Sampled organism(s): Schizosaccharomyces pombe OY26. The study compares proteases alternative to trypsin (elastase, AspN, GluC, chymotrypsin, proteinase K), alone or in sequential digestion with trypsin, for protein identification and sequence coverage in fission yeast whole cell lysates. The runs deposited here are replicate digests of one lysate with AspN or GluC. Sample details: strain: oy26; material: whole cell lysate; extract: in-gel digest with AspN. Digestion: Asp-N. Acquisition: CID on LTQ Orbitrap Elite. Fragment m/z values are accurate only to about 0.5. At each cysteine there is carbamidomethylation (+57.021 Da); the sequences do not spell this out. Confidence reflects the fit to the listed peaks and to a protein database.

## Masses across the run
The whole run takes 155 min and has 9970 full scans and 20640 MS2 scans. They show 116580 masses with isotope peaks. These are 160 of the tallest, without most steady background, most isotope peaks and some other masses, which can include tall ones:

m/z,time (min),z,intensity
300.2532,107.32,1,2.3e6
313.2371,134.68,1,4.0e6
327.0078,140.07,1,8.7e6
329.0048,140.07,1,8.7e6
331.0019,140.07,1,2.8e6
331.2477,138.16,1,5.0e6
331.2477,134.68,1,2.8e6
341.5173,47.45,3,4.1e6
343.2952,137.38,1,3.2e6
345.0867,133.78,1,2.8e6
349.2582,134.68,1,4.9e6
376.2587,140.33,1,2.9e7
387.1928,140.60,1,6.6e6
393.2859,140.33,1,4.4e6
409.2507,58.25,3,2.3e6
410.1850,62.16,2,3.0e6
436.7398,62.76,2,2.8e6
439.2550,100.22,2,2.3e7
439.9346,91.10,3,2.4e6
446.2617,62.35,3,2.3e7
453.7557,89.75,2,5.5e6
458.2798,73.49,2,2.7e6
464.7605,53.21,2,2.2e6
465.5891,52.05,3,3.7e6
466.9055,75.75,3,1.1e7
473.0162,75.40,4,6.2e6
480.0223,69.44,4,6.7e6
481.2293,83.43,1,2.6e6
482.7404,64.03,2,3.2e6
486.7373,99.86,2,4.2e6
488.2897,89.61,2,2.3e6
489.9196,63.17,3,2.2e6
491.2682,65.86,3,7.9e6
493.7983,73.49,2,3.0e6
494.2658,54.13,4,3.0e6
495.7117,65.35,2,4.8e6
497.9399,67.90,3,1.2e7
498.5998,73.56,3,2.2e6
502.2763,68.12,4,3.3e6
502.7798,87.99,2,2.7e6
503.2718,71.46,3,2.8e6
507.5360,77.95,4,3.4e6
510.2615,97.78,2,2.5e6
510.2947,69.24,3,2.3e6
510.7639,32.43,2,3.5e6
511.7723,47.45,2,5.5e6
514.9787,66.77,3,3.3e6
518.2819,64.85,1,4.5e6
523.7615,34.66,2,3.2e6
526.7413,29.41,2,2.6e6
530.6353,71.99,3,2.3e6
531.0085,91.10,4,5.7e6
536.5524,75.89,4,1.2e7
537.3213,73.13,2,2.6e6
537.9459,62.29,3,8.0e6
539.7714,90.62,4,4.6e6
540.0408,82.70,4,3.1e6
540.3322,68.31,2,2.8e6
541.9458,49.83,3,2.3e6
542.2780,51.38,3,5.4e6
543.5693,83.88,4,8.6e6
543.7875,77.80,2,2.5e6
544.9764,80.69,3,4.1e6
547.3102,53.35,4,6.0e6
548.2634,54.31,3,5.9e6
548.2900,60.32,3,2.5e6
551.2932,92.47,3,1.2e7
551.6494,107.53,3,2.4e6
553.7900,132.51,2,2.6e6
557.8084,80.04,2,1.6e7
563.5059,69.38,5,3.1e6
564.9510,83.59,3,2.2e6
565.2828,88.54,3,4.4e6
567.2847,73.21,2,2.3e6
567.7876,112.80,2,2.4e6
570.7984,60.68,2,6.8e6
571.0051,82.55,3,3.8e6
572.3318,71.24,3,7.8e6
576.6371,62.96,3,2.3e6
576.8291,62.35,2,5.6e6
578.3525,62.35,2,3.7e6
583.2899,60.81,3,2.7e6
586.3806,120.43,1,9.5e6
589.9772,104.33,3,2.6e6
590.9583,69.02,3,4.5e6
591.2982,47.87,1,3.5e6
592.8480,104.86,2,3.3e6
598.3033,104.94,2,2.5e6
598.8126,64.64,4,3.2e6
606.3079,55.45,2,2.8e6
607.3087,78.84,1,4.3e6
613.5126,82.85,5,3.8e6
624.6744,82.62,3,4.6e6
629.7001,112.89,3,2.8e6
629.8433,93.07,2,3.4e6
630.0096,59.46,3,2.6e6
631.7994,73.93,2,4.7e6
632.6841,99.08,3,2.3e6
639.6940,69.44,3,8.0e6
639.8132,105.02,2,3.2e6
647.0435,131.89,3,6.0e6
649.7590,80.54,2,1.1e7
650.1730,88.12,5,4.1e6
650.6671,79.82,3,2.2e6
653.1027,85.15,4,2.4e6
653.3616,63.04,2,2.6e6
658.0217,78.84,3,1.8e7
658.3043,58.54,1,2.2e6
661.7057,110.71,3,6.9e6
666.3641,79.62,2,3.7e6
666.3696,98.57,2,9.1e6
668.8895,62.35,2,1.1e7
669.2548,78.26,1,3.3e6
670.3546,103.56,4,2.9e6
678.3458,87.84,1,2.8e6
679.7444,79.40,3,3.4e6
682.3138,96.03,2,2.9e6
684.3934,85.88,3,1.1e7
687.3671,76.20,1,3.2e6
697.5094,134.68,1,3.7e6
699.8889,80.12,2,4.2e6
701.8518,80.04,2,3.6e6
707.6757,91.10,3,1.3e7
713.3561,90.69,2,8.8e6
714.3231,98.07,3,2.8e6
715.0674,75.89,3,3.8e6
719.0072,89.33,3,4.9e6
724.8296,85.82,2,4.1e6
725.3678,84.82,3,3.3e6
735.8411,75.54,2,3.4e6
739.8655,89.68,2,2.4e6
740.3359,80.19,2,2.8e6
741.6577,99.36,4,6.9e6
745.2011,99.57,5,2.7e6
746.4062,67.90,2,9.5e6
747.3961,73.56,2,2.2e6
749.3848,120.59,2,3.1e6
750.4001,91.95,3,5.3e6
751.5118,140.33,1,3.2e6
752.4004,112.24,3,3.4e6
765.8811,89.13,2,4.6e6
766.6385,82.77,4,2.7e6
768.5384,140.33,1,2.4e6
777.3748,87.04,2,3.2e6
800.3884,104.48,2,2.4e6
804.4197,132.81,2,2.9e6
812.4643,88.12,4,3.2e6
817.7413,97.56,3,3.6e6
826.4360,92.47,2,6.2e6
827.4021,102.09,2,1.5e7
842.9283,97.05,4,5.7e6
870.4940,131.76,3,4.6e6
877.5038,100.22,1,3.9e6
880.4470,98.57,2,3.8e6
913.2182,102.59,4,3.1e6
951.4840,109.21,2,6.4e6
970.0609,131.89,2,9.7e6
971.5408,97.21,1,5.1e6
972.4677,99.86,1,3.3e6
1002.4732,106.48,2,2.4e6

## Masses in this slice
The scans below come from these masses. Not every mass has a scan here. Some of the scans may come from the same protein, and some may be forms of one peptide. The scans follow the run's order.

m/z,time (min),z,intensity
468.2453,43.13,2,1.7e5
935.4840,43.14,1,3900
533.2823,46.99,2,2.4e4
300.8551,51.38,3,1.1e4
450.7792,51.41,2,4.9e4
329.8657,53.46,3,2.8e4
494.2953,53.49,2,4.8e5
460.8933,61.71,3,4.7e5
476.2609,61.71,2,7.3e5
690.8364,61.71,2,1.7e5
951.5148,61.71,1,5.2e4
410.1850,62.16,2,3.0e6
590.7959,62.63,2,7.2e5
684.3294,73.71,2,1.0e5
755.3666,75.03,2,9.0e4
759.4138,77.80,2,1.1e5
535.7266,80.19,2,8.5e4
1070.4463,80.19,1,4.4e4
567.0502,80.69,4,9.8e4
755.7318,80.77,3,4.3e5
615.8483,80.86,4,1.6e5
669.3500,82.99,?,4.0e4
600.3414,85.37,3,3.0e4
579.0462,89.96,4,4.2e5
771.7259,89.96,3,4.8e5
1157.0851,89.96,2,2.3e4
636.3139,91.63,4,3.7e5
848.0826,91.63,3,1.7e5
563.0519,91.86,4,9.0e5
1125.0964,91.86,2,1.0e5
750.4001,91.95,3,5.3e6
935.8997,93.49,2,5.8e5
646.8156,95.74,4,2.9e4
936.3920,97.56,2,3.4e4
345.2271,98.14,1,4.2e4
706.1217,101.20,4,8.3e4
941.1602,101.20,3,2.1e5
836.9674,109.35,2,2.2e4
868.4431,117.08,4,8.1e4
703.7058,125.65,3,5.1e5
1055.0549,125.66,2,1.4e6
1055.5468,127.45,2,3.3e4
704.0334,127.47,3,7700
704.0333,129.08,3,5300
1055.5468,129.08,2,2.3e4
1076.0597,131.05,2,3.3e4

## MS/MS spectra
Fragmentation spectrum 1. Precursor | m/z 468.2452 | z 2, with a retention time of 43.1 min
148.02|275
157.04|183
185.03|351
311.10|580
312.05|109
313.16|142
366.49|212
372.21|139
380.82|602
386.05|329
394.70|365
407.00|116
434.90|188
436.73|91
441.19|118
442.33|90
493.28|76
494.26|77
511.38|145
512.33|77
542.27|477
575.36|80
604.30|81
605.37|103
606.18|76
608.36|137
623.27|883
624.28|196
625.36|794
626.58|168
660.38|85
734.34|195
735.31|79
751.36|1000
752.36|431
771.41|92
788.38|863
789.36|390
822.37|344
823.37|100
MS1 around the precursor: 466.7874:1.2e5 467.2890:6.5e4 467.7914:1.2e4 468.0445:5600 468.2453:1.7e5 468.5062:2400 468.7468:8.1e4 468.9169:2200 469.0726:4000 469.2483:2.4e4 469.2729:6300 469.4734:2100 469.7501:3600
Sequences that fit: {"LAKPTNYE": "almost certain, 99%"}
Peak identities:
148.02,y1
157.04,a2
185.03,b2
311.10,y2
313.16,b3
394.70,b7²⁺
493.28,b5-H2O
494.26,b5-NH3
511.38,b5
608.36,b6-NH3
623.27,y5
624.28,y5+i
625.36,b6
734.34,y6-NH3
735.31,y6-NH3+i
751.36,y6
752.36,y6+i
771.41,b7-NH3
788.38,b7
789.36,b7+i
822.37,y7
823.37,y7+i

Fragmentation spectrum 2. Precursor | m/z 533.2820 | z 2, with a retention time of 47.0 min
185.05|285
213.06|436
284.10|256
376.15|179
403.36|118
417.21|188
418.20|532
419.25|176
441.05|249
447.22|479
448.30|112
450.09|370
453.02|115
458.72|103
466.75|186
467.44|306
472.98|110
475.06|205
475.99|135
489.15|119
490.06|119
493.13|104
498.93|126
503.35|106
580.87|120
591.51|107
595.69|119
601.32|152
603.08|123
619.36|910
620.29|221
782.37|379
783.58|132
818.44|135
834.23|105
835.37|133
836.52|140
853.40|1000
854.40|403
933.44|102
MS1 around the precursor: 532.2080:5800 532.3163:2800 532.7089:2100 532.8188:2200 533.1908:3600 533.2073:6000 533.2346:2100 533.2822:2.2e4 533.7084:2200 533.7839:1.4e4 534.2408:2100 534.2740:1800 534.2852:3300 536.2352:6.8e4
Sequences that fit: {"LVAYTAAKDN": "almost certain, 99%"}
Peak identities:
185.05,a2
213.06,b2
284.10,b3
376.15,y3
418.20,y8-H2O²⁺
447.22,y4 or b4
467.44,b9²⁺
601.32,b6-H2O or y6-H2O
619.36,y6 or b6
782.37,y7
818.44,b8
835.37,y8-H2O
853.40,y8
854.40,y8+i
933.44,b9

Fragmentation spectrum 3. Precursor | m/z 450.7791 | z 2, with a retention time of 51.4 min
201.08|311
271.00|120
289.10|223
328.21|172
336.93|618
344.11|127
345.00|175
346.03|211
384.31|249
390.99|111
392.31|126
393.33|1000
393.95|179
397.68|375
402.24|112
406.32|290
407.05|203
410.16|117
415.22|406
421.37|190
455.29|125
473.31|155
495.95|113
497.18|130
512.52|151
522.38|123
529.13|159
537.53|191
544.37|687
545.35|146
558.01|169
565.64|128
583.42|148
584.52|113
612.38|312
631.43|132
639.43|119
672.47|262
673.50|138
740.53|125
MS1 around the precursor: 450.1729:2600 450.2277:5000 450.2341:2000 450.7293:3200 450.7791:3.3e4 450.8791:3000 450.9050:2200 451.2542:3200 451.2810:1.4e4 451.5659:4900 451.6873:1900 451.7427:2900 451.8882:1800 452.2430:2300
Sequences that fit: {"DIKAAIKAA": "almost certain, 99%"}
Peak identities:
201.08,a2
289.10,y3
336.93,y7²⁺
393.33,y8²⁺
402.24,y4
410.16,b4-H2O
473.31,y5
544.37,y6
545.35,y6+i
612.38,b6
672.47,y7
673.50,y7+i
740.53,b7

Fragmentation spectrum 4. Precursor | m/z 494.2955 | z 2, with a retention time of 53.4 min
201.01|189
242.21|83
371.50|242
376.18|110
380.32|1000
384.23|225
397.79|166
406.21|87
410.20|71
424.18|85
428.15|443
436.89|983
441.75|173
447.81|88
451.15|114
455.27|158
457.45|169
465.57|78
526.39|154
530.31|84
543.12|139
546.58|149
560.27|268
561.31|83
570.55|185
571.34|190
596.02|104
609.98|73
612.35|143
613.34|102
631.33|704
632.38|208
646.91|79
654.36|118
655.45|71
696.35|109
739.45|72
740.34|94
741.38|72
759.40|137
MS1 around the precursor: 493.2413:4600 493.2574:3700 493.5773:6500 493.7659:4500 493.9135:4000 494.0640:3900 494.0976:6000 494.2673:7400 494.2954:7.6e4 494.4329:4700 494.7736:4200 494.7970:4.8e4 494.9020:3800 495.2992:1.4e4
Compared with scan 3, the neutral mass is about 87.03 Da heavier. The peaks in common include that scan's b6 and b7. Moved by the same mass, divided by the ion's charge: that scan's y3 to 376.18 (y4 here), y5 to 560.27 (y6 here), y6 to 631.33 (y7 here), y7 to 759.40 (y8 here), y7²⁺ to 380.32 (y8²⁺ here).
Sequences that fit: {"DIKAAIKAAS": "almost certain, 99%"}
Peak identities:
201.01,a2
376.18,y4
380.32,y8²⁺
410.20,b4-H2O
428.15,b4
436.89,y9²⁺
560.27,y6
561.31,y6+i
612.35,b6
631.33,y7
632.38,y7+i
740.34,b7
759.40,y8

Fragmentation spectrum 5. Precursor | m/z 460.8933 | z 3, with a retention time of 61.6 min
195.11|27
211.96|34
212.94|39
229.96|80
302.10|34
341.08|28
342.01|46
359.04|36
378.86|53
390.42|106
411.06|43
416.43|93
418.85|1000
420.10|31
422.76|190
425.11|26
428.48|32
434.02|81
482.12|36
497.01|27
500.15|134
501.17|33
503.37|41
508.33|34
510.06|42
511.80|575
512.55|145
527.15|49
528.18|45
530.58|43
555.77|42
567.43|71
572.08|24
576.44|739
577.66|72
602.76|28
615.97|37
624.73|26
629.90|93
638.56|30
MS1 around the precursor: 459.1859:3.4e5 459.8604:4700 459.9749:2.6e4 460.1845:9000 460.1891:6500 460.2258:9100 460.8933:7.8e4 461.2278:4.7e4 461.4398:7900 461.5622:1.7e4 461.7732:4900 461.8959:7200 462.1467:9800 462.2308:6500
Sequences that fit: {"DNEWGYSRRVV": "almost certain, 99%"}
Peak identities:
211.96,b2-H2O
229.96,b2
359.04,b3
390.42,y6²⁺
418.85,y7²⁺
422.76,y10³⁺
511.80,y8²⁺
576.44,y9²⁺

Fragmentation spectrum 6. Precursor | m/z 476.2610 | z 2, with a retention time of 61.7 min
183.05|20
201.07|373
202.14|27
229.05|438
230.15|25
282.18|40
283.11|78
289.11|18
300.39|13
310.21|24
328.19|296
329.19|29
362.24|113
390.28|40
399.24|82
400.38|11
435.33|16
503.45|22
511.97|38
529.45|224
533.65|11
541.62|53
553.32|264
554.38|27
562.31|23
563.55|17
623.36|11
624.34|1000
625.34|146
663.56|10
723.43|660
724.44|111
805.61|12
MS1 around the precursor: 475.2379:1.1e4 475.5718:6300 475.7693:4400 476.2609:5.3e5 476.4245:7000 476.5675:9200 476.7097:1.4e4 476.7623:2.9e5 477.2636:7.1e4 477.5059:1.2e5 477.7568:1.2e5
Sequences that fit: {"DLVAYTAAK": "almost certain, 99%"}
Peak identities:
201.07,a2
229.05,b2
310.21,b3-H2O
328.19,b3
362.24,y7²⁺
390.28,y4
399.24,b4
400.38,b4+i
553.32,y5
554.38,y5+i
562.31,b5
624.34,y6
625.34,y6+i
723.43,y7
724.44,y7+i

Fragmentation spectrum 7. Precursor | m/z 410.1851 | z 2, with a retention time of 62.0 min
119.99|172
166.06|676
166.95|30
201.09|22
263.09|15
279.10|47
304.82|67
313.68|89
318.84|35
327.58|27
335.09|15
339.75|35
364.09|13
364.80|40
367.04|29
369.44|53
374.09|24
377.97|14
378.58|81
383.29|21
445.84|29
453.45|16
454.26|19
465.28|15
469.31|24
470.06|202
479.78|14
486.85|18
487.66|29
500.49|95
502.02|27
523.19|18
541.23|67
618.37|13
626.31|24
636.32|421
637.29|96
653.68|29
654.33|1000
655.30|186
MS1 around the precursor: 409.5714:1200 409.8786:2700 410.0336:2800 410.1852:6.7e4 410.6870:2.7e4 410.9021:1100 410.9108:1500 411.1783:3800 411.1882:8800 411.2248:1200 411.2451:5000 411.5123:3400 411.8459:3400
Sequences that fit: {"DNHSSIF": "more likely than not, 80%", "NDHSSIF": "less likely, 15%"}
Different peptides fit this precursor.
Peak identities (best match):
119.99,imm. F
166.06,y1
279.10,y2
367.04,b3
541.23,b5
626.31,a6
636.32,b6-H2O
654.33,b6
655.30,b6+i

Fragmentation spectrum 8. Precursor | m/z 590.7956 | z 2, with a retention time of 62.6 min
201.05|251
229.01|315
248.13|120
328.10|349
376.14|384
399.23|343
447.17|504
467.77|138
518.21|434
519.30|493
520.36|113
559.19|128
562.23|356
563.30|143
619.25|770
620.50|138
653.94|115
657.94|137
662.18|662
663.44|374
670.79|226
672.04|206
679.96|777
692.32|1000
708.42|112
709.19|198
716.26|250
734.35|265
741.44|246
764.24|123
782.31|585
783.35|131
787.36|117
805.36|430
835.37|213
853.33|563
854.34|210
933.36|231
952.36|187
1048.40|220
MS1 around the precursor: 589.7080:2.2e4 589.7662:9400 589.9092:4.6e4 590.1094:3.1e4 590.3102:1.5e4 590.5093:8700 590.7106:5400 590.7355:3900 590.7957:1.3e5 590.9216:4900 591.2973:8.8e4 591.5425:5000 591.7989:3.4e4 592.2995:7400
Relative to scan 2, the neutral mass is about 115.03 Da heavier. Recurring here: that scan's y3, y7 and y8. Moved by the same mass: scan 2's b2 to 328.10 (b3 here), b3 to 399.23 (b4 here), b8 to 933.36 (b9 here), b9 to 1048.40 (b10 here).
Sequences that fit: {"DLVAYTAAKDN": "almost certain, 99%"}
Peak identities:
201.05,a2
229.01,b2
248.13,y2
328.10,b3
376.14,y3
399.23,b4
447.17,y4
518.21,y5
562.23,b5
563.30,b5+i
619.25,y6
716.26,b7-H2O
734.35,b7
764.24,y7-H2O
782.31,y7
783.35,y7+i
787.36,b8-H2O
805.36,b8
835.37,y8-H2O
853.33,y8
854.34,y8+i
933.36,b9
952.36,y9
1048.40,b10

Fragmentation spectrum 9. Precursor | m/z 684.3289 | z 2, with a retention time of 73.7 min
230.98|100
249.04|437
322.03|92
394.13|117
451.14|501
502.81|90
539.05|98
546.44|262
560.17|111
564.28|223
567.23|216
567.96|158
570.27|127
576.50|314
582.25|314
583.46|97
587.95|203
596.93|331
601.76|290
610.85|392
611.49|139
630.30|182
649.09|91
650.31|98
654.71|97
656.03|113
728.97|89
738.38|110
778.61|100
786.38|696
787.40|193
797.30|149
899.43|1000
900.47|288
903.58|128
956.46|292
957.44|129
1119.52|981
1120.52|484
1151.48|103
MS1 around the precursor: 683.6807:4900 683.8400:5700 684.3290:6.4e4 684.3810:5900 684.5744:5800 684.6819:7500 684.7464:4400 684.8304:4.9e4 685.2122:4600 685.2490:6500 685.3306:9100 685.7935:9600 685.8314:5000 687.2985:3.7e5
Sequences that fit: {"SEGPMKGVLGYTE": "almost certain, 99%"}
Peak identities:
230.98,y2-H2O
249.04,y2
394.13,y3-H2O
451.14,y4-H2O
564.28,y5-H2O
567.23,y11-H2O²⁺
576.50,y11²⁺
582.25,y5
610.85,b12²⁺
630.30,b6
738.38,y7
786.38,b8
787.40,b8+i
899.43,b9
900.47,b9+i
956.46,b10
957.44,b10+i
1119.52,b11
1120.52,b11+i
1151.48,y11

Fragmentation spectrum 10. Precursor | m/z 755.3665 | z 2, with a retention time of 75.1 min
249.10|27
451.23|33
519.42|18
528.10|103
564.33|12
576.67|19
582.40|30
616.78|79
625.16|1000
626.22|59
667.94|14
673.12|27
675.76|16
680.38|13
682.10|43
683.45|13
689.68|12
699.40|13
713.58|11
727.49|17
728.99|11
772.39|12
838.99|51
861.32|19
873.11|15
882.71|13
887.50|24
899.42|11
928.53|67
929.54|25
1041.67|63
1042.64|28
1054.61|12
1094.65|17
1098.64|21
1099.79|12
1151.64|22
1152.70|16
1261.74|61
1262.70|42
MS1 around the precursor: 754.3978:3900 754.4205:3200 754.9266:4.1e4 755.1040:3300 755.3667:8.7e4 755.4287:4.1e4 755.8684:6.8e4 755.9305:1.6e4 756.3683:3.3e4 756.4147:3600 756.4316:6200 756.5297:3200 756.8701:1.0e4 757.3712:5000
Relative to scan 9, the neutral mass is about 142.08 Da heavier. Recurring here: scan 9's y2, y5 and y11. Shifted by that mass: that scan's b6 to 772.39 (b8 here), b8 to 928.53 (b10 here), b9 to 1041.67 (b11 here), b10 to 1098.64 (b12 here), b11 to 1261.74 (b13 here).
Sequences that fit: {"AASEGPMKGVLGYTE": "almost certain, 99%"}
Peak identities:
249.10,y2
451.23,y4-H2O
582.40,y5
682.10,b14²⁺
772.39,b8
928.53,b10
929.54,b10+i
1041.67,b11
1042.64,b11+i
1098.64,b12
1099.79,b12+i
1151.64,y11
1152.70,y11+i
1261.74,b13

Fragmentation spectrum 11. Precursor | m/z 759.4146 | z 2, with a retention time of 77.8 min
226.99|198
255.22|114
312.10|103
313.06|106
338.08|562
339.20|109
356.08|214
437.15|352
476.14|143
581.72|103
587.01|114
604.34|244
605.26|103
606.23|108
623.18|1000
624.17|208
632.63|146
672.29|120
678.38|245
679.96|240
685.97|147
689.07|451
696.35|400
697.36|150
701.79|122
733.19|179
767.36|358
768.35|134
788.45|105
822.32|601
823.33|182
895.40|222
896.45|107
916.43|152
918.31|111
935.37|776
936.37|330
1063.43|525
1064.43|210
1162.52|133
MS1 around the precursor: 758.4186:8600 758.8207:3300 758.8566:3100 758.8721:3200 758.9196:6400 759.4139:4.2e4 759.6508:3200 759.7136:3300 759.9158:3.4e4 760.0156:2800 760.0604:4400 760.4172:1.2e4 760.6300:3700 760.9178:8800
Against scan 1, this peptide measures about 582.34 Da heavier. Recurring here: that scan's y5 and y7. Moved by the same mass, divided by the ion's charge: that scan's b2 to 767.36 (b7 here), b3 to 895.40 (b8 here), b7²⁺ to 685.97 (b12²⁺ here).
Sequences that fit: {"(+26.02)-DLTVKLAKPTNYE": "highly likely, 85%"}
Peak identities:
226.99,a2
338.08,b3-H2O
356.08,b3
437.15,b4-H2O
581.72,y10²⁺
604.34,b11²⁺
606.23,y5-NH3
623.18,y5
624.17,y5+i
678.38,b6-H2O
679.96,y12-H2O²⁺
685.97,b12²⁺
689.07,y12²⁺
696.35,b6
697.36,b6+i
733.19,y6-H2O
767.36,b7
768.35,b7+i
822.32,y7
823.33,y7+i
895.40,b8
896.45,b8+i
918.31,y8-NH3
935.37,y8
936.37,y8+i
1063.43,y9
1064.43,y9+i
1162.52,y10

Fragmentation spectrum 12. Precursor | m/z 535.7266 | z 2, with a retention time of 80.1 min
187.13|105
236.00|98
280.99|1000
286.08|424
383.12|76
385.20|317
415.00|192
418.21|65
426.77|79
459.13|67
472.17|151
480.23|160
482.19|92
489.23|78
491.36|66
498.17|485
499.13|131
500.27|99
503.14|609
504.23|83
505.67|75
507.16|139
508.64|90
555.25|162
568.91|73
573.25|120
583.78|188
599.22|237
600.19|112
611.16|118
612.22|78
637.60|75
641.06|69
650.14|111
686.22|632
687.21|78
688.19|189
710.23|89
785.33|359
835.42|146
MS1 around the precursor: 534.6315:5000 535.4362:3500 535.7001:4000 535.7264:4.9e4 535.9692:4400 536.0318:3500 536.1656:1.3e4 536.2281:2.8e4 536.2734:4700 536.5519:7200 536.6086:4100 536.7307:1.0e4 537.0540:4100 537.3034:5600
Sequences that fit: {"DAVVSTDFCG": "almost certain, 99%"}
Peak identities:
187.13,b2
236.00,y2
286.08,b3
383.12,y3
385.20,b4
472.17,b5
480.23,y4-H2O
498.17,y4
499.13,y4+i
555.25,b6-H2O
573.25,b6
599.22,y5
600.19,y5+i
686.22,y6
687.21,y6+i
688.19,b7
785.33,y7
835.42,b8

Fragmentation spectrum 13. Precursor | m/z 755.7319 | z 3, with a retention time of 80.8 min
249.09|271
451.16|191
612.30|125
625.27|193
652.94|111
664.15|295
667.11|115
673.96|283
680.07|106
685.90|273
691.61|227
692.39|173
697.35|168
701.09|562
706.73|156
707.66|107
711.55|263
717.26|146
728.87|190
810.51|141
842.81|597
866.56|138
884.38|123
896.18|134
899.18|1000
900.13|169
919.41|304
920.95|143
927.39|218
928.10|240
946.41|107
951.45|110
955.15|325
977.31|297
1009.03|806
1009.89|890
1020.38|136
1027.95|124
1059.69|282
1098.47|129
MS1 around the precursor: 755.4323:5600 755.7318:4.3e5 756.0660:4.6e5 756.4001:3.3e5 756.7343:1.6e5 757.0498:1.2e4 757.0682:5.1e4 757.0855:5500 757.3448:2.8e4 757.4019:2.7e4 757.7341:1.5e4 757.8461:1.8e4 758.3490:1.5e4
Sequences that fit: {"DIKAAIKAASEGPM(+15.99)KGVLGYTE": "almost certain, 99%"}
Peak identities:
249.09,y2
451.16,y4-H2O
612.30,b6
680.07,y20³⁺
842.81,b17²⁺
866.56,y8
884.38,y17²⁺
899.18,b18²⁺
919.41,y18²⁺
927.39,b19²⁺
955.15,y19²⁺
1009.03,b20²⁺
1059.69,b21²⁺
1098.47,b11

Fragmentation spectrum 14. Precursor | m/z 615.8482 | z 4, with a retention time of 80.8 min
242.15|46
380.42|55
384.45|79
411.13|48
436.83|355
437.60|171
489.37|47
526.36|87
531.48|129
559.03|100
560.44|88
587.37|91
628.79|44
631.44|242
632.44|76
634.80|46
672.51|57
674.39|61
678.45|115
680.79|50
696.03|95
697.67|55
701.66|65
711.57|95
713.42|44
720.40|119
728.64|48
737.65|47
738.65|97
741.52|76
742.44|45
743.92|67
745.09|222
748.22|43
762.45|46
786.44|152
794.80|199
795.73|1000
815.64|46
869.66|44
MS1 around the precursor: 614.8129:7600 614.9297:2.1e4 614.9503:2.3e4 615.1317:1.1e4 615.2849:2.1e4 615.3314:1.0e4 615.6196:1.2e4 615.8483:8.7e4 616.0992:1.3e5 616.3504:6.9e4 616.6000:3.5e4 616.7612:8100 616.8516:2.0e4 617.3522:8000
Relative to scan 4, this peptide measures about 1472.79 Da heavier. Shared peaks include that scan's y6, y7, y8²⁺ and y9²⁺.
Sequences that fit: {"DLTVKLAKPTNYEDIKAAIKAAS": "almost certain, 99%"}
Peak identities:
380.42,y8²⁺
436.83,y9²⁺
489.37,y5
531.48,y15³⁺
559.03,y11²⁺
560.44,y6
631.44,y7
632.44,y7+i
678.45,y19³⁺
696.03,b19³⁺
697.67,y13²⁺
711.57,y20³⁺
737.65,b13²⁺
738.65,b20³⁺
745.09,y21³⁺
748.22,y14²⁺
794.80,b14²⁺
869.66,b8

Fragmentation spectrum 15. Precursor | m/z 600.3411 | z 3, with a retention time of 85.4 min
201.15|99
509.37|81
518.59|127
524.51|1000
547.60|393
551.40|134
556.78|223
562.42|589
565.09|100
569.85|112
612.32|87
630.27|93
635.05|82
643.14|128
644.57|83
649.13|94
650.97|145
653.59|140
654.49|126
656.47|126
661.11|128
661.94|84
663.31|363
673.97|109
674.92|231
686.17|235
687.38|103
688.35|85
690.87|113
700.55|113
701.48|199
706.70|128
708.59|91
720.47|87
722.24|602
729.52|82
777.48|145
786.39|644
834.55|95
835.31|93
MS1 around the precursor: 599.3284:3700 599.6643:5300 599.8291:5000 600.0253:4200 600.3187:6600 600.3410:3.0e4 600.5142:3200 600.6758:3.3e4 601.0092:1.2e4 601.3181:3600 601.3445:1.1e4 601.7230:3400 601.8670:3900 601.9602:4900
Relative to scan 13, the neutral mass is about 466.17 Da lighter. Shared peaks include scan 13's b6. Shifted by that mass, divided by the ion's charge: that scan's y17²⁺ to 650.97 (y13²⁺ here), y19²⁺ to 722.24 (y15²⁺ here), y20³⁺ to 524.51 (y16³⁺ here).
Sequences that fit: {"DIKAAIKAASEGPMKGVL": "almost certain, 99%"}
Peak identities:
201.15,a2
524.51,y16³⁺
547.60,y5
562.42,y17³⁺
612.32,b6
644.57,y6
650.97,y13²⁺
701.48,y7
722.24,y15²⁺
786.39,y16²⁺
834.55,b17²⁺

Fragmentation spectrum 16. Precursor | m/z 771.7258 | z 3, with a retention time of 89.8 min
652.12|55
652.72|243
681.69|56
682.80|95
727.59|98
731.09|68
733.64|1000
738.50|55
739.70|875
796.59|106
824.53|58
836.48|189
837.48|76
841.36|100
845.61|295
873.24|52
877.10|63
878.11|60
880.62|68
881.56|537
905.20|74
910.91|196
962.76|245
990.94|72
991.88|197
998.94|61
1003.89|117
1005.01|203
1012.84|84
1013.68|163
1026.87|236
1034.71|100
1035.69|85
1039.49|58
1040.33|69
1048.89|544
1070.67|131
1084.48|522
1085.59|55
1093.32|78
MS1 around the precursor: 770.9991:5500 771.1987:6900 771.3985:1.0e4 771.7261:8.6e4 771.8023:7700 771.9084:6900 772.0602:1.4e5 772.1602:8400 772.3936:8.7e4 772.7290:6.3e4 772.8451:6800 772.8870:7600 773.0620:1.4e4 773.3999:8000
Sequences that fit: {"DNEWGYSRRVVDLVAYTAAK": "highly likely, 90%"}
Peak identities:
733.64,y19³⁺
739.70,b12²⁺
836.48,y8
837.48,y8+i
845.61,b14²⁺
962.76,b16²⁺
1048.89,b18²⁺
1084.48,b19²⁺

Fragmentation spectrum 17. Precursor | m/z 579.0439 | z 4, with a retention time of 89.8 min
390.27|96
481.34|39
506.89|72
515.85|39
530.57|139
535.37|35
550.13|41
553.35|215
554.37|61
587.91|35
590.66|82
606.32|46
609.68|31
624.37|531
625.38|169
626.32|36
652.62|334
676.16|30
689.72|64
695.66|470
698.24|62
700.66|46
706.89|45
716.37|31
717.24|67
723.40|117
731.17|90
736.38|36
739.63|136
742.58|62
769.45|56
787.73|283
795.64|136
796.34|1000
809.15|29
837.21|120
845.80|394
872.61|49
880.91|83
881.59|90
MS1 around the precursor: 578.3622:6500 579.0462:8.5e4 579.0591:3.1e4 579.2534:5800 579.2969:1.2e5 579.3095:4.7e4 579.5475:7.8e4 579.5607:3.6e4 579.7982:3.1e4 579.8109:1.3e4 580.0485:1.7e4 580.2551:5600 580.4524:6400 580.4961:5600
Relative to scan 6, this peptide measures about 1361.64 Da heavier. Recurring here: that scan's y4, y5, y6 and y7.
Sequences that fit: {"DNEWGYSRRVVDLVAYTAAK": "almost certain, 99%"}
Peak identities:
390.27,y4
535.37,y5-H2O
553.35,y5
554.37,y5+i
590.66,y16³⁺
606.32,y6-H2O
624.37,y6
625.38,y6+i
652.62,y17³⁺
695.66,y18³⁺
723.40,y7
739.63,b12²⁺
796.34,b13²⁺
845.80,b14²⁺
880.91,b15²⁺

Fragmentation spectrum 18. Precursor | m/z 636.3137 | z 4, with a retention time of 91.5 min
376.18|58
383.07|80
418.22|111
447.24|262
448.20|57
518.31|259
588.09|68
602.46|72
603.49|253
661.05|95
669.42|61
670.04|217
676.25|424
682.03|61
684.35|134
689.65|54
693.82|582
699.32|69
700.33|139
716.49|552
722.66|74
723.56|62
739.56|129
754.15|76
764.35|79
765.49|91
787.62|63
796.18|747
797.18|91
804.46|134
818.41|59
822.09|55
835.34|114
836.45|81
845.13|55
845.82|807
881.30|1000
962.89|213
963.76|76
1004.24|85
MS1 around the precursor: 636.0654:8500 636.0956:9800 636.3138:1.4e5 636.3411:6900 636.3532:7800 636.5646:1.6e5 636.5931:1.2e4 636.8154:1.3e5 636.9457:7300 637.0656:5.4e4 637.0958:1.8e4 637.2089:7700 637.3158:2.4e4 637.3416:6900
Compared with scan 17, this peptide measures about 229.08 Da heavier. The peaks in common include scan 17's b12²⁺, b13²⁺ and b15²⁺.
Sequences that fit: {"DNEWGYSRRVVDLVAYTAAKDN": "almost certain, 99%"}
Peak identities:
376.18,y3
447.24,y4
448.20,y4+i
518.31,y5
682.03,b11²⁺
739.56,b12²⁺
764.35,y7-H2O
765.49,b6 or y7-NH3
796.18,b13²⁺
835.34,b7-NH3 or y8-H2O
845.82,b14²⁺ or y15²⁺
881.30,b15²⁺
962.89,b16²⁺
1004.24,b17-H2O²⁺

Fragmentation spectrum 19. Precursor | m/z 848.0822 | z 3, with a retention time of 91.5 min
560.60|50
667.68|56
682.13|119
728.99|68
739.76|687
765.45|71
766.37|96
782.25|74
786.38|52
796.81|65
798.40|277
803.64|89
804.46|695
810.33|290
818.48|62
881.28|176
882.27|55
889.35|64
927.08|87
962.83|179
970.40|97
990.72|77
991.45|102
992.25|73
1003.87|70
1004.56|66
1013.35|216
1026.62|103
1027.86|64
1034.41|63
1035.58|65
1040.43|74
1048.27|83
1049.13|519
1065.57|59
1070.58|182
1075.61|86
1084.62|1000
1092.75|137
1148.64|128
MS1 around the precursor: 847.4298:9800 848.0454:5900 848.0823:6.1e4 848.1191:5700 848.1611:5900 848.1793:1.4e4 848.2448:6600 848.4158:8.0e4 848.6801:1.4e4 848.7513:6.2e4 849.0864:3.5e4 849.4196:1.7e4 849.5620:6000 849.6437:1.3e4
The same neutral mass as scan 18, at another charge and at about the same time. The peaks in common include scan 18's b11²⁺, b12²⁺ and b15²⁺.
Sequences that fit: {"DNEWGYSRRVVDLVAYTAAKDN": "highly likely, 90%"}
Peak identities:
682.13,b11²⁺
739.76,b12²⁺
782.25,y7
804.46,b21³⁺
881.28,b15²⁺
962.83,b16²⁺ or y17-NH3²⁺
991.45,b8-NH3
992.25,b8-NH3+i
1013.35,b17²⁺
1065.57,y10
1092.75,y19²⁺

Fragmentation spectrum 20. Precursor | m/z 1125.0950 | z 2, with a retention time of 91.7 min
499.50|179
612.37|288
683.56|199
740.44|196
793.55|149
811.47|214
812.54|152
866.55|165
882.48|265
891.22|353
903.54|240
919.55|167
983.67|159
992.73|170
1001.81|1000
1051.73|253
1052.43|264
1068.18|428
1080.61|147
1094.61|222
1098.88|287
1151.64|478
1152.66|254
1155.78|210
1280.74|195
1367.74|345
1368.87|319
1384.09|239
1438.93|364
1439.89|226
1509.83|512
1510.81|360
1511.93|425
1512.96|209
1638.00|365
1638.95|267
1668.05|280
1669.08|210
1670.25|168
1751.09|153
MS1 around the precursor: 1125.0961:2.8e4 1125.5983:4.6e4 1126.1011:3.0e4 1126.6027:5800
Relative to scan 13, the neutral mass is about 16.00 Da lighter. Recurring here: that scan's b6, b11 and y8. Shifted by that mass, divided by the ion's charge: scan 13's b18²⁺ to 891.22, b19²⁺ to 919.55, b21²⁺ to 1051.73.
Sequences that fit: {"DIKAAIKAASEGPMKGVLGYTE": "almost certain, 99%"}
Peak identities:
499.50,b5
612.37,b6
740.44,b7
793.55,b8-H2O
811.47,b8
866.55,y8
882.48,b9
891.22,b18²⁺
919.55,b19²⁺
1051.73,b21²⁺
1080.61,b11-H2O
1094.61,y10
1098.88,b11
1151.64,y11
1152.66,y11+i
1155.78,b12
1280.74,y12
1367.74,y13
1368.87,y13+i
1438.93,y14
1439.89,y14+i
1509.83,y15
1510.81,y15+i
1511.93,b15
1512.96,b15+i
1638.00,y16
1638.95,y16+i
1668.05,b17
1669.08,b17+i
1751.09,y17

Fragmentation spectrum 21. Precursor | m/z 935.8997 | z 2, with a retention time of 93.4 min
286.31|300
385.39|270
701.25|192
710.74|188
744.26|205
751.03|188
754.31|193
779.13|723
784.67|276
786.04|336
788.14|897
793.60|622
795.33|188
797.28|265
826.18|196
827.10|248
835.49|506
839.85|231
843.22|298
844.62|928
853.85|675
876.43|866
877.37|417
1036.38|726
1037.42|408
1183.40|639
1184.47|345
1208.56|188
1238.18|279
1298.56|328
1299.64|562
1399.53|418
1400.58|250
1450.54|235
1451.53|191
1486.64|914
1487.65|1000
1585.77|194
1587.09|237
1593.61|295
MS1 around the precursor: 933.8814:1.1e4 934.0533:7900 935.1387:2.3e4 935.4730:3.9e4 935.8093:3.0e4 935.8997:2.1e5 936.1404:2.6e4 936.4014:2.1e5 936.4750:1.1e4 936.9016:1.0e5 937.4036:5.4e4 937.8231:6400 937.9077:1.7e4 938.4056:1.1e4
Compared with scan 12, the neutral mass is about 800.35 Da heavier. The peaks in common include scan 12's b3, b4 and b8. Moved by the same mass: scan 12's y2 to 1036.38 (y9 here), y3 to 1183.40 (y10 here), y4 to 1298.56 (y11 here), y5 to 1399.53 (y12 here), y6 to 1486.64 (y13 here).
Sequences that fit: {"DAVVSTDFCGDNHSSIF": "almost certain, 99%"}
Peak identities:
286.31,b3
385.39,b4
744.26,y13²⁺ or b14-H2O²⁺
784.67,y14-H2O²⁺
793.60,y14²⁺
835.49,b8
843.22,y15²⁺
876.43,y8
877.37,y8+i
1036.38,y9
1037.42,y9+i
1183.40,y10
1184.47,y10+i
1298.56,y11
1399.53,y12
1486.64,y13
1487.65,b14-H2O
1585.77,y14

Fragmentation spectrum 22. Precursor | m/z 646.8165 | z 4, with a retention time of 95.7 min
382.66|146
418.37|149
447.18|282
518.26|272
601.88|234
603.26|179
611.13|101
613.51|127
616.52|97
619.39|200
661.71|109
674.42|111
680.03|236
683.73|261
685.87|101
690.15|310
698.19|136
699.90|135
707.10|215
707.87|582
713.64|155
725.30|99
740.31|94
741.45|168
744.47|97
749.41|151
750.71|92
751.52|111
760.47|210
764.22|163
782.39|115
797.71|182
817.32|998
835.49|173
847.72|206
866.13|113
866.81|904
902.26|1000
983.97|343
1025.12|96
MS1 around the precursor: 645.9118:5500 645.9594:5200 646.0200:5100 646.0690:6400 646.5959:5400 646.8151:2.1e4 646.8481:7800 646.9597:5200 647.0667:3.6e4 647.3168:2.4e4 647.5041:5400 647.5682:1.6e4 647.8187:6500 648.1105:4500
Sequences that fit: no confident match

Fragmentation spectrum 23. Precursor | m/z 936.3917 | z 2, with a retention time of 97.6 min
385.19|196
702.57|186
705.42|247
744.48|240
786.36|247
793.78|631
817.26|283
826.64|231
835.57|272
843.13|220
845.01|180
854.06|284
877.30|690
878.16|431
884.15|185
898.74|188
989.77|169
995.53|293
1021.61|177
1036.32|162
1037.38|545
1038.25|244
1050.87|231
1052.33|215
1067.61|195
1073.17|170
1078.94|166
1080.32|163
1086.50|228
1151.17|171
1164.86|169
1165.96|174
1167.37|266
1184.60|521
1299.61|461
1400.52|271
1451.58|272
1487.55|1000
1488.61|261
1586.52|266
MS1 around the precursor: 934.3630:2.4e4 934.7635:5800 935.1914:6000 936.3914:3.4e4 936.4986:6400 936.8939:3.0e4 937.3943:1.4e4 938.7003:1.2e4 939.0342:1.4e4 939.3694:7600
Relative to scan 21, this peptide measures about 0.98 Da heavier. Shared peaks include scan 21's b4, b8 and y14²⁺.
Sequences that fit: {"DAVVSTDFCGDN(+0.98)HSSIF": "highly likely, 85%"}
Peak identities:
385.19,b4
705.42,y6
744.48,y13²⁺
793.78,y14²⁺
817.26,b8-H2O
835.57,b8
854.06,b16²⁺
877.30,y8
878.16,y8+i
995.53,b9
1037.38,y9
1038.25,y9+i
1052.33,b10
1167.37,b11
1184.60,y10
1299.61,y11
1400.52,y12
1487.55,y13
1586.52,y14

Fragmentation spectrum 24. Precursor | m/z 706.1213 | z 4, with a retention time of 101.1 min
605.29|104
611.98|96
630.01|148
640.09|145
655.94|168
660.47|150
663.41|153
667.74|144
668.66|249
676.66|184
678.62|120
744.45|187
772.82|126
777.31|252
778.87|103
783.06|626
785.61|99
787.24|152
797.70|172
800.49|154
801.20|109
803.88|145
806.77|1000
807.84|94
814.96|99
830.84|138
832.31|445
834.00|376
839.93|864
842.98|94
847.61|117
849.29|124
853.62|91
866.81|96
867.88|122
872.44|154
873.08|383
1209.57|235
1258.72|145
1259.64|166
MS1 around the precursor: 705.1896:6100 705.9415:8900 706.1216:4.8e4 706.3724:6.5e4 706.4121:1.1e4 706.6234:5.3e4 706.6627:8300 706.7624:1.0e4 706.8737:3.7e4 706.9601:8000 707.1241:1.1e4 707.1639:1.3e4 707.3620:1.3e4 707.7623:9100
Sequences that fit: {"DIKAAIKAASEGPMKGVLGYTEDAVVST": "highly likely, 90%"}
Peak identities:
783.06,b23³⁺
785.61,y15²⁺
806.77,b24³⁺
834.00,y16²⁺
839.93,b25³⁺
1209.57,b24²⁺
1258.72,b25²⁺

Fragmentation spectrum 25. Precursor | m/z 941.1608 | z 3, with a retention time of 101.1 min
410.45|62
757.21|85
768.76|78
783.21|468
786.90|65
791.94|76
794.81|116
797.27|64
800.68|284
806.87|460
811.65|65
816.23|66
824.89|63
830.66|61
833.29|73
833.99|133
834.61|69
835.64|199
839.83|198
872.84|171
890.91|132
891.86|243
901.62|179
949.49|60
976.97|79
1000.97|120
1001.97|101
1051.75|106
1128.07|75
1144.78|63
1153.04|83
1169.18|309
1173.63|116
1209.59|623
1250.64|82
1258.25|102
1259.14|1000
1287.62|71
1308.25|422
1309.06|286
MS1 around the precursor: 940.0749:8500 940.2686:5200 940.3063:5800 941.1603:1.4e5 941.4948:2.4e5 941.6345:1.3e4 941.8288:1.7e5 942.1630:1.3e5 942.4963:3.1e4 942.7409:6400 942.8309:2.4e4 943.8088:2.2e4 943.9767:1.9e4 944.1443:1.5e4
Same neutral mass as scan 24, at another charge and at about the same time. Shared peaks include that scan's b23³⁺, b24²⁺, b24³⁺, b25²⁺, b25³⁺ and y16²⁺.
Sequences that fit: {"DIKAAIKAASEGPMKGVLGYTEDAVVST": "highly likely, 90%"}
Peak identities:
783.21,b23³⁺
806.87,b24³⁺
811.65,b8
824.89,y16-H2O²⁺
833.99,y16²⁺
839.83,b25³⁺
872.84,b26³⁺
890.91,b18²⁺
901.62,b27³⁺
1000.97,b20²⁺
1051.75,b21²⁺
1153.04,y23-H2O²⁺
1173.63,b23²⁺
1209.59,b24²⁺
1259.14,b25²⁺
1308.25,b26²⁺

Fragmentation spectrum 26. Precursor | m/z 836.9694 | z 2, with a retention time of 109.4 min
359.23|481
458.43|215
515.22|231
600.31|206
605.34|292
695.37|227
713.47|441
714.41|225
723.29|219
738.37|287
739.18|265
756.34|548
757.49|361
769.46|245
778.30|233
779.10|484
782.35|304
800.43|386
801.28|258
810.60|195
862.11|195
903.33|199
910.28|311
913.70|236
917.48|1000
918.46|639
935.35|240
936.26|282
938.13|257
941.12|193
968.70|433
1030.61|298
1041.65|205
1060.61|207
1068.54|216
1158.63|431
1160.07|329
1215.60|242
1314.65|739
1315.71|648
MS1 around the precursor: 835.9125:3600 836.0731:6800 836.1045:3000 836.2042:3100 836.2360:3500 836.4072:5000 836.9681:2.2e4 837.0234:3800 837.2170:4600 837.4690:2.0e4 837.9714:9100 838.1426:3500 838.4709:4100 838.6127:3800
Sequences that fit: {"DASAGIQLSPQFVKLV": "almost certain, 98%"}
Peak identities:
359.23,y3
458.43,y4
515.22,b6
605.34,y5
738.37,b8-H2O
756.34,b8
917.48,y8
918.46,y8+i
1030.61,y9
1068.54,b11
1158.63,y10
1215.60,b12
1314.65,b13
1315.71,b13+i

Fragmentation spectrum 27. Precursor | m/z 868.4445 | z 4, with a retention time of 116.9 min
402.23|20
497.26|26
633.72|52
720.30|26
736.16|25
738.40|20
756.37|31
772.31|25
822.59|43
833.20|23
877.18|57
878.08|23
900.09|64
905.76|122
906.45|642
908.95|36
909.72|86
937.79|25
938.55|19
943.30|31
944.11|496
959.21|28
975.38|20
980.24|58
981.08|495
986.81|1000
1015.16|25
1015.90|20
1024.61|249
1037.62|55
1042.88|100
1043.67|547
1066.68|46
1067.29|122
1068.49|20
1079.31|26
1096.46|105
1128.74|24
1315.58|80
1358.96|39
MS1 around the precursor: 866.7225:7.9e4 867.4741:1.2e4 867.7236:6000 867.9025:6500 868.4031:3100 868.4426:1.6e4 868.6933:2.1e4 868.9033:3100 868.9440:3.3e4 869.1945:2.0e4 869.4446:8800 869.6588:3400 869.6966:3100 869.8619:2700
Sequences that fit: {"DASAGIQLSPQFVKLVSWYDNEWGYSRRVV": "highly likely, 90%"}
Peak identities:
402.23,b5
497.26,b6-H2O
756.37,b8
772.31,y12²⁺
905.76,y22³⁺
908.95,y14²⁺
1015.16,y16²⁺
1042.88,y26³⁺
1066.68,y27³⁺
1079.31,y17²⁺
1128.74,y18²⁺

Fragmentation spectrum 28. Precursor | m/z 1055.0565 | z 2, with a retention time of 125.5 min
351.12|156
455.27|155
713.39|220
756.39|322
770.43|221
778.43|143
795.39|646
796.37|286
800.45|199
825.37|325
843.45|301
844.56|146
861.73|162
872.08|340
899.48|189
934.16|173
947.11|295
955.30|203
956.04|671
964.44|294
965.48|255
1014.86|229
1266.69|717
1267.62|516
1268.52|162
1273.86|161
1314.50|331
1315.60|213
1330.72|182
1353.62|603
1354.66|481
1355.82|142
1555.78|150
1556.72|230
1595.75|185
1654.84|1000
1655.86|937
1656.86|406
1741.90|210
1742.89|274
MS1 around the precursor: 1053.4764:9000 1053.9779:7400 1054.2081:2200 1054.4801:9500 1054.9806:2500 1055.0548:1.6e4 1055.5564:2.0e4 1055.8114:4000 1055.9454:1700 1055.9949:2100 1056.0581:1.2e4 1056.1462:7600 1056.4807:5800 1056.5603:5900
Relative to scan 26, the neutral mass is about 436.17 Da heavier. The peaks in common include scan 26's b8 and b13. Shifted by that mass: scan 26's y3 to 795.39 (y6 here), y8 to 1353.62 (y11 here).
Sequences that fit: {"DASAGIQLSPQFVKLVSWY": "highly likely, 90%"}
Peak identities:
351.12,y2-NH3
455.27,y3
756.39,b8
778.43,b15²⁺ or y6-NH3
795.39,y6
796.37,y6+i
825.37,b9-H2O
843.45,b9
844.56,b9+i
964.44,b18²⁺
1266.69,y10
1267.62,y10+i
1314.50,b13
1315.60,b13+i
1353.62,y11
1354.66,y11+i
1555.78,b15
1654.84,b16
1655.86,b16+i
1741.90,b17
1742.89,b17+i

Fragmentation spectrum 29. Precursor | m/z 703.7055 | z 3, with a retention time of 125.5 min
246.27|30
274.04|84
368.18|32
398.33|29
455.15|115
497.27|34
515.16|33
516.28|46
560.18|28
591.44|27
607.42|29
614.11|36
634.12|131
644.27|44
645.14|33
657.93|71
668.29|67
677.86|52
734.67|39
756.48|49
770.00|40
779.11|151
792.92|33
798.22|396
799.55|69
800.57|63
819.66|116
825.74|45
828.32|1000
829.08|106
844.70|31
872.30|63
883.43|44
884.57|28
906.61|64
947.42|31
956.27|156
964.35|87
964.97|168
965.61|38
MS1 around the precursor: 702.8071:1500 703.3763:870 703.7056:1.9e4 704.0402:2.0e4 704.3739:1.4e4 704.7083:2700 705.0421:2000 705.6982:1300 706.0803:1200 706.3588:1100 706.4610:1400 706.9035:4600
Sequences that fit: {"DASAGIQLSPQFVKLVSWY": "almost certain, 99%"}
Peak identities:
274.04,b3
368.18,y2
398.33,y6²⁺
455.15,y3
497.27,b6-H2O
515.16,b6
634.12,y10²⁺
657.93,b13²⁺
756.48,b8
798.22,y13²⁺
828.32,b16²⁺
964.97,b18²⁺

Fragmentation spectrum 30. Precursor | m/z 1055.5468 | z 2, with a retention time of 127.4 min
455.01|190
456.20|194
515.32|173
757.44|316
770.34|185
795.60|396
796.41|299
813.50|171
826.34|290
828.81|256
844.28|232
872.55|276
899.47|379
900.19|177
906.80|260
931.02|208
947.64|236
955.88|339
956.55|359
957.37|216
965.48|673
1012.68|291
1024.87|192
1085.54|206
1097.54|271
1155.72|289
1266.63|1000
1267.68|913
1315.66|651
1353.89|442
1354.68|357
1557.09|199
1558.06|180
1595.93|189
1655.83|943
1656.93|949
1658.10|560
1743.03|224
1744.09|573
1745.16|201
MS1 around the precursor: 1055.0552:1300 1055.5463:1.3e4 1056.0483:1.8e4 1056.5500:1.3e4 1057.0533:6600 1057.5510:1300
Compared with scan 28, this peptide measures about 0.98 Da heavier. Shared peaks include scan 28's y3, y6, y10 and y11.
Sequences that fit: {"DASAGIQ(+0.98)LSPQFVKLVSWY": "highly likely, 90%"}
Peak identities:
455.01,y3
515.32,b6
757.44,b8
795.60,y6
826.34,b9-H2O
828.81,b16²⁺
844.28,b9
1266.63,y10
1267.68,y10+i
1315.66,b13
1353.89,y11
1557.09,b15
1558.06,b15+i
1595.93,y13
1655.83,b16
1656.93,b16+i
1743.03,b17

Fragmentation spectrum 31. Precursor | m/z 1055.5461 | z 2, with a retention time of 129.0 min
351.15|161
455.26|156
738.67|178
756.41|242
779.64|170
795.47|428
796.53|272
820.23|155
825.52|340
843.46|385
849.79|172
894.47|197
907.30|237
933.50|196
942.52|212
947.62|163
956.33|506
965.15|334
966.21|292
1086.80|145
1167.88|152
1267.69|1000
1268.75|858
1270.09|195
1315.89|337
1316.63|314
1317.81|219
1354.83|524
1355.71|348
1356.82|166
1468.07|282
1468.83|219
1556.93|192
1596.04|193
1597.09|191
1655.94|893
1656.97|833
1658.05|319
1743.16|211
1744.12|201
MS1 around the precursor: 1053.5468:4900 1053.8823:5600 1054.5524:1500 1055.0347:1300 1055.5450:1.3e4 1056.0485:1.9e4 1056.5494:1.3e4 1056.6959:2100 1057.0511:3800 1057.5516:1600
Same precursor as scan 30, but 2 min later. A modification may sit on another residue here, which would move the fragments between the two sites. Shared peaks include scan 30's b15, b16, b17, y3, y6 and y13.
Sequences that fit: {"DASAGIQLSPQ(+0.98)FVKLVSWY": "highly likely, 95%"}
Peak identities:
351.15,y2-NH3
455.26,y3
756.41,b8
795.47,y6
796.53,y6+i
825.52,b9-H2O
843.46,b9
894.47,y7
965.15,b18²⁺
1267.69,y10
1268.75,y10+i
1354.83,y11
1355.71,y11+i
1556.93,b15
1596.04,y13
1597.09,y13+i
1655.94,b16
1656.97,b16+i
1743.16,b17
1744.12,b17+i

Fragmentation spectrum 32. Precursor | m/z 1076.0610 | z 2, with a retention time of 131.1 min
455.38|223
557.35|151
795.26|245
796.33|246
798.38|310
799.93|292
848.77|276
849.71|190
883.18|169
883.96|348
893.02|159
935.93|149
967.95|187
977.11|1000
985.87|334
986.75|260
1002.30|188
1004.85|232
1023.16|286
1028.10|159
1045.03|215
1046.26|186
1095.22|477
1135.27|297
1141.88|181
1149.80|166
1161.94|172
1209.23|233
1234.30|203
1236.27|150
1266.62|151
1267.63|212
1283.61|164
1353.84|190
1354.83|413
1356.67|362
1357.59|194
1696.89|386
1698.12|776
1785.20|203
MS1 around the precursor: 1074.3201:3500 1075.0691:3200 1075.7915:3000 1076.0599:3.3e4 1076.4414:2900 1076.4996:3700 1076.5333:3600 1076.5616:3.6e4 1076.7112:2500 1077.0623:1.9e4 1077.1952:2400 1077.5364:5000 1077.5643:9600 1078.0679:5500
Sequences that fit: {"(+42.01)-DASAGIQLSPQFVKLVSWY": "about even, 40%"}
Peak identities:
455.38,y3
557.35,b6
795.26,y6
798.38,b8
883.18,y15²⁺
985.87,b18²⁺
1266.62,y10
1353.84,y11
1356.67,b13
1357.59,b13+i
1696.89,b16

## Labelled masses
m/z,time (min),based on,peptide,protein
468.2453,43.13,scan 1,LAKPTNYE,tdh1 (or a close relative)
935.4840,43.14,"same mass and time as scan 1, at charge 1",LAKPTNYE,tdh1 (or a close relative)
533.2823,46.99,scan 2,LVAYTAAKDN,tdh1
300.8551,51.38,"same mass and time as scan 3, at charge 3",DIKAAIKAA,tdh1 (or a close relative)
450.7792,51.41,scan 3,DIKAAIKAA,tdh1 (or a close relative)
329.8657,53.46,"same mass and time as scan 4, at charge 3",DIKAAIKAAS,tdh1 (or a close relative)
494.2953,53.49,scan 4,DIKAAIKAAS,tdh1 (or a close relative)
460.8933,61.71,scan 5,DNEWGYSRRVV,tdh1
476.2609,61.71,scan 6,DLVAYTAAK,tdh1
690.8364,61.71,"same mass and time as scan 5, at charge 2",DNEWGYSRRVV,tdh1
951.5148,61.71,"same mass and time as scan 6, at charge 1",DLVAYTAAK,tdh1
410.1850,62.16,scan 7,DNHSSIF (uncertain),"tdh1 (or a close relative), if the peptide is right"
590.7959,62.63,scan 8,DLVAYTAAKDN,tdh1
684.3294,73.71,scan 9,SEGPMKGVLGYTE,tdh1 (or a close relative)
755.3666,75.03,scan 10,AASEGPMKGVLGYTE,tdh1 (or a close relative)
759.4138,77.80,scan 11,(+26.02)-DLTVKLAKPTNYE,tdh1 (or a close relative)
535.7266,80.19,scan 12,DAVVSTDFCG,tdh1
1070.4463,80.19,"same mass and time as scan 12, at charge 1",DAVVSTDFCG,tdh1
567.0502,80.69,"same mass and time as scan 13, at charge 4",DIKAAIKAASEGPM(+15.99)KGVLGYTE,tdh1 (or a close relative)
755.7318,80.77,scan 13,DIKAAIKAASEGPM(+15.99)KGVLGYTE,tdh1 (or a close relative)
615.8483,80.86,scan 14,DLTVKLAKPTNYEDIKAAIKAAS,tdh1 (or a close relative)
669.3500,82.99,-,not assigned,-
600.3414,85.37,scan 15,DIKAAIKAASEGPMKGVL,tdh1 (or a close relative)
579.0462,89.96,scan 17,DNEWGYSRRVVDLVAYTAAK,tdh1
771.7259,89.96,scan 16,DNEWGYSRRVVDLVAYTAAK,tdh1
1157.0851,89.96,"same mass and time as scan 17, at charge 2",DNEWGYSRRVVDLVAYTAAK,tdh1
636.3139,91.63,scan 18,DNEWGYSRRVVDLVAYTAAKDN,tdh1
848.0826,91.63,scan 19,DNEWGYSRRVVDLVAYTAAKDN,tdh1
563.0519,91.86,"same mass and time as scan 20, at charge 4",DIKAAIKAASEGPMKGVLGYTE,tdh1 (or a close relative)
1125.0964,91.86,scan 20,DIKAAIKAASEGPMKGVLGYTE,tdh1 (or a close relative)
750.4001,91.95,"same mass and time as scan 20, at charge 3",DIKAAIKAASEGPMKGVLGYTE,tdh1 (or a close relative)
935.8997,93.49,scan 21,DAVVSTDFCGDNHSSIF,tdh1
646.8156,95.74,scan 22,not assigned,-
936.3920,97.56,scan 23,DAVVSTDFCGDN(+0.98)HSSIF,tdh1
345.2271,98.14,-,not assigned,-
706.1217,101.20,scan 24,DIKAAIKAASEGPMKGVLGYTEDAVVST,tdh1
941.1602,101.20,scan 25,DIKAAIKAASEGPMKGVLGYTEDAVVST,tdh1
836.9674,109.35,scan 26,DASAGIQLSPQFVKLV,tdh1 (or a close relative)
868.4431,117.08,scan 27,DASAGIQLSPQFVKLVSWYDNEWGYSRRVV,tdh1
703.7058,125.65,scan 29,DASAGIQLSPQFVKLVSWY,tdh1 (or a close relative)
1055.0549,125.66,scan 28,DASAGIQLSPQFVKLVSWY,tdh1 (or a close relative)
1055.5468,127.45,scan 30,DASAGIQ(+0.98)LSPQFVKLVSWY,tdh1 (or a close relative)
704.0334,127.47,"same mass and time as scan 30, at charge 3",DASAGIQ(+0.98)LSPQFVKLVSWY,tdh1 (or a close relative)
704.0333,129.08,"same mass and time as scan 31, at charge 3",DASAGIQLSPQ(+0.98)FVKLVSWY,tdh1 (or a close relative)
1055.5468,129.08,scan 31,DASAGIQLSPQ(+0.98)FVKLVSWY,tdh1 (or a close relative)
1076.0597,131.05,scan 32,(+42.01)-DASAGIQLSPQFVKLVSWY (only a guess),"tdh1 (or a close relative), if the peptide is right"

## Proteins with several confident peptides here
- Scans 1, 2, 3, 4, 5, 6, 8, 9, 10, 11, 12, 13, 14, 15, 16, 17, 18, 19, 20, 21, 23, 24, 25, 26, 27, 28, 29, 30 and 31: 21 peptides of Glyceraldehyde-3-phosphate dehydrogenase 1 (tdh1, P78958). These scans cover residues 244-336 of its 336 residues. 11 of the peptides could also come from a close relative. Scans 7 and 32 may belong here too.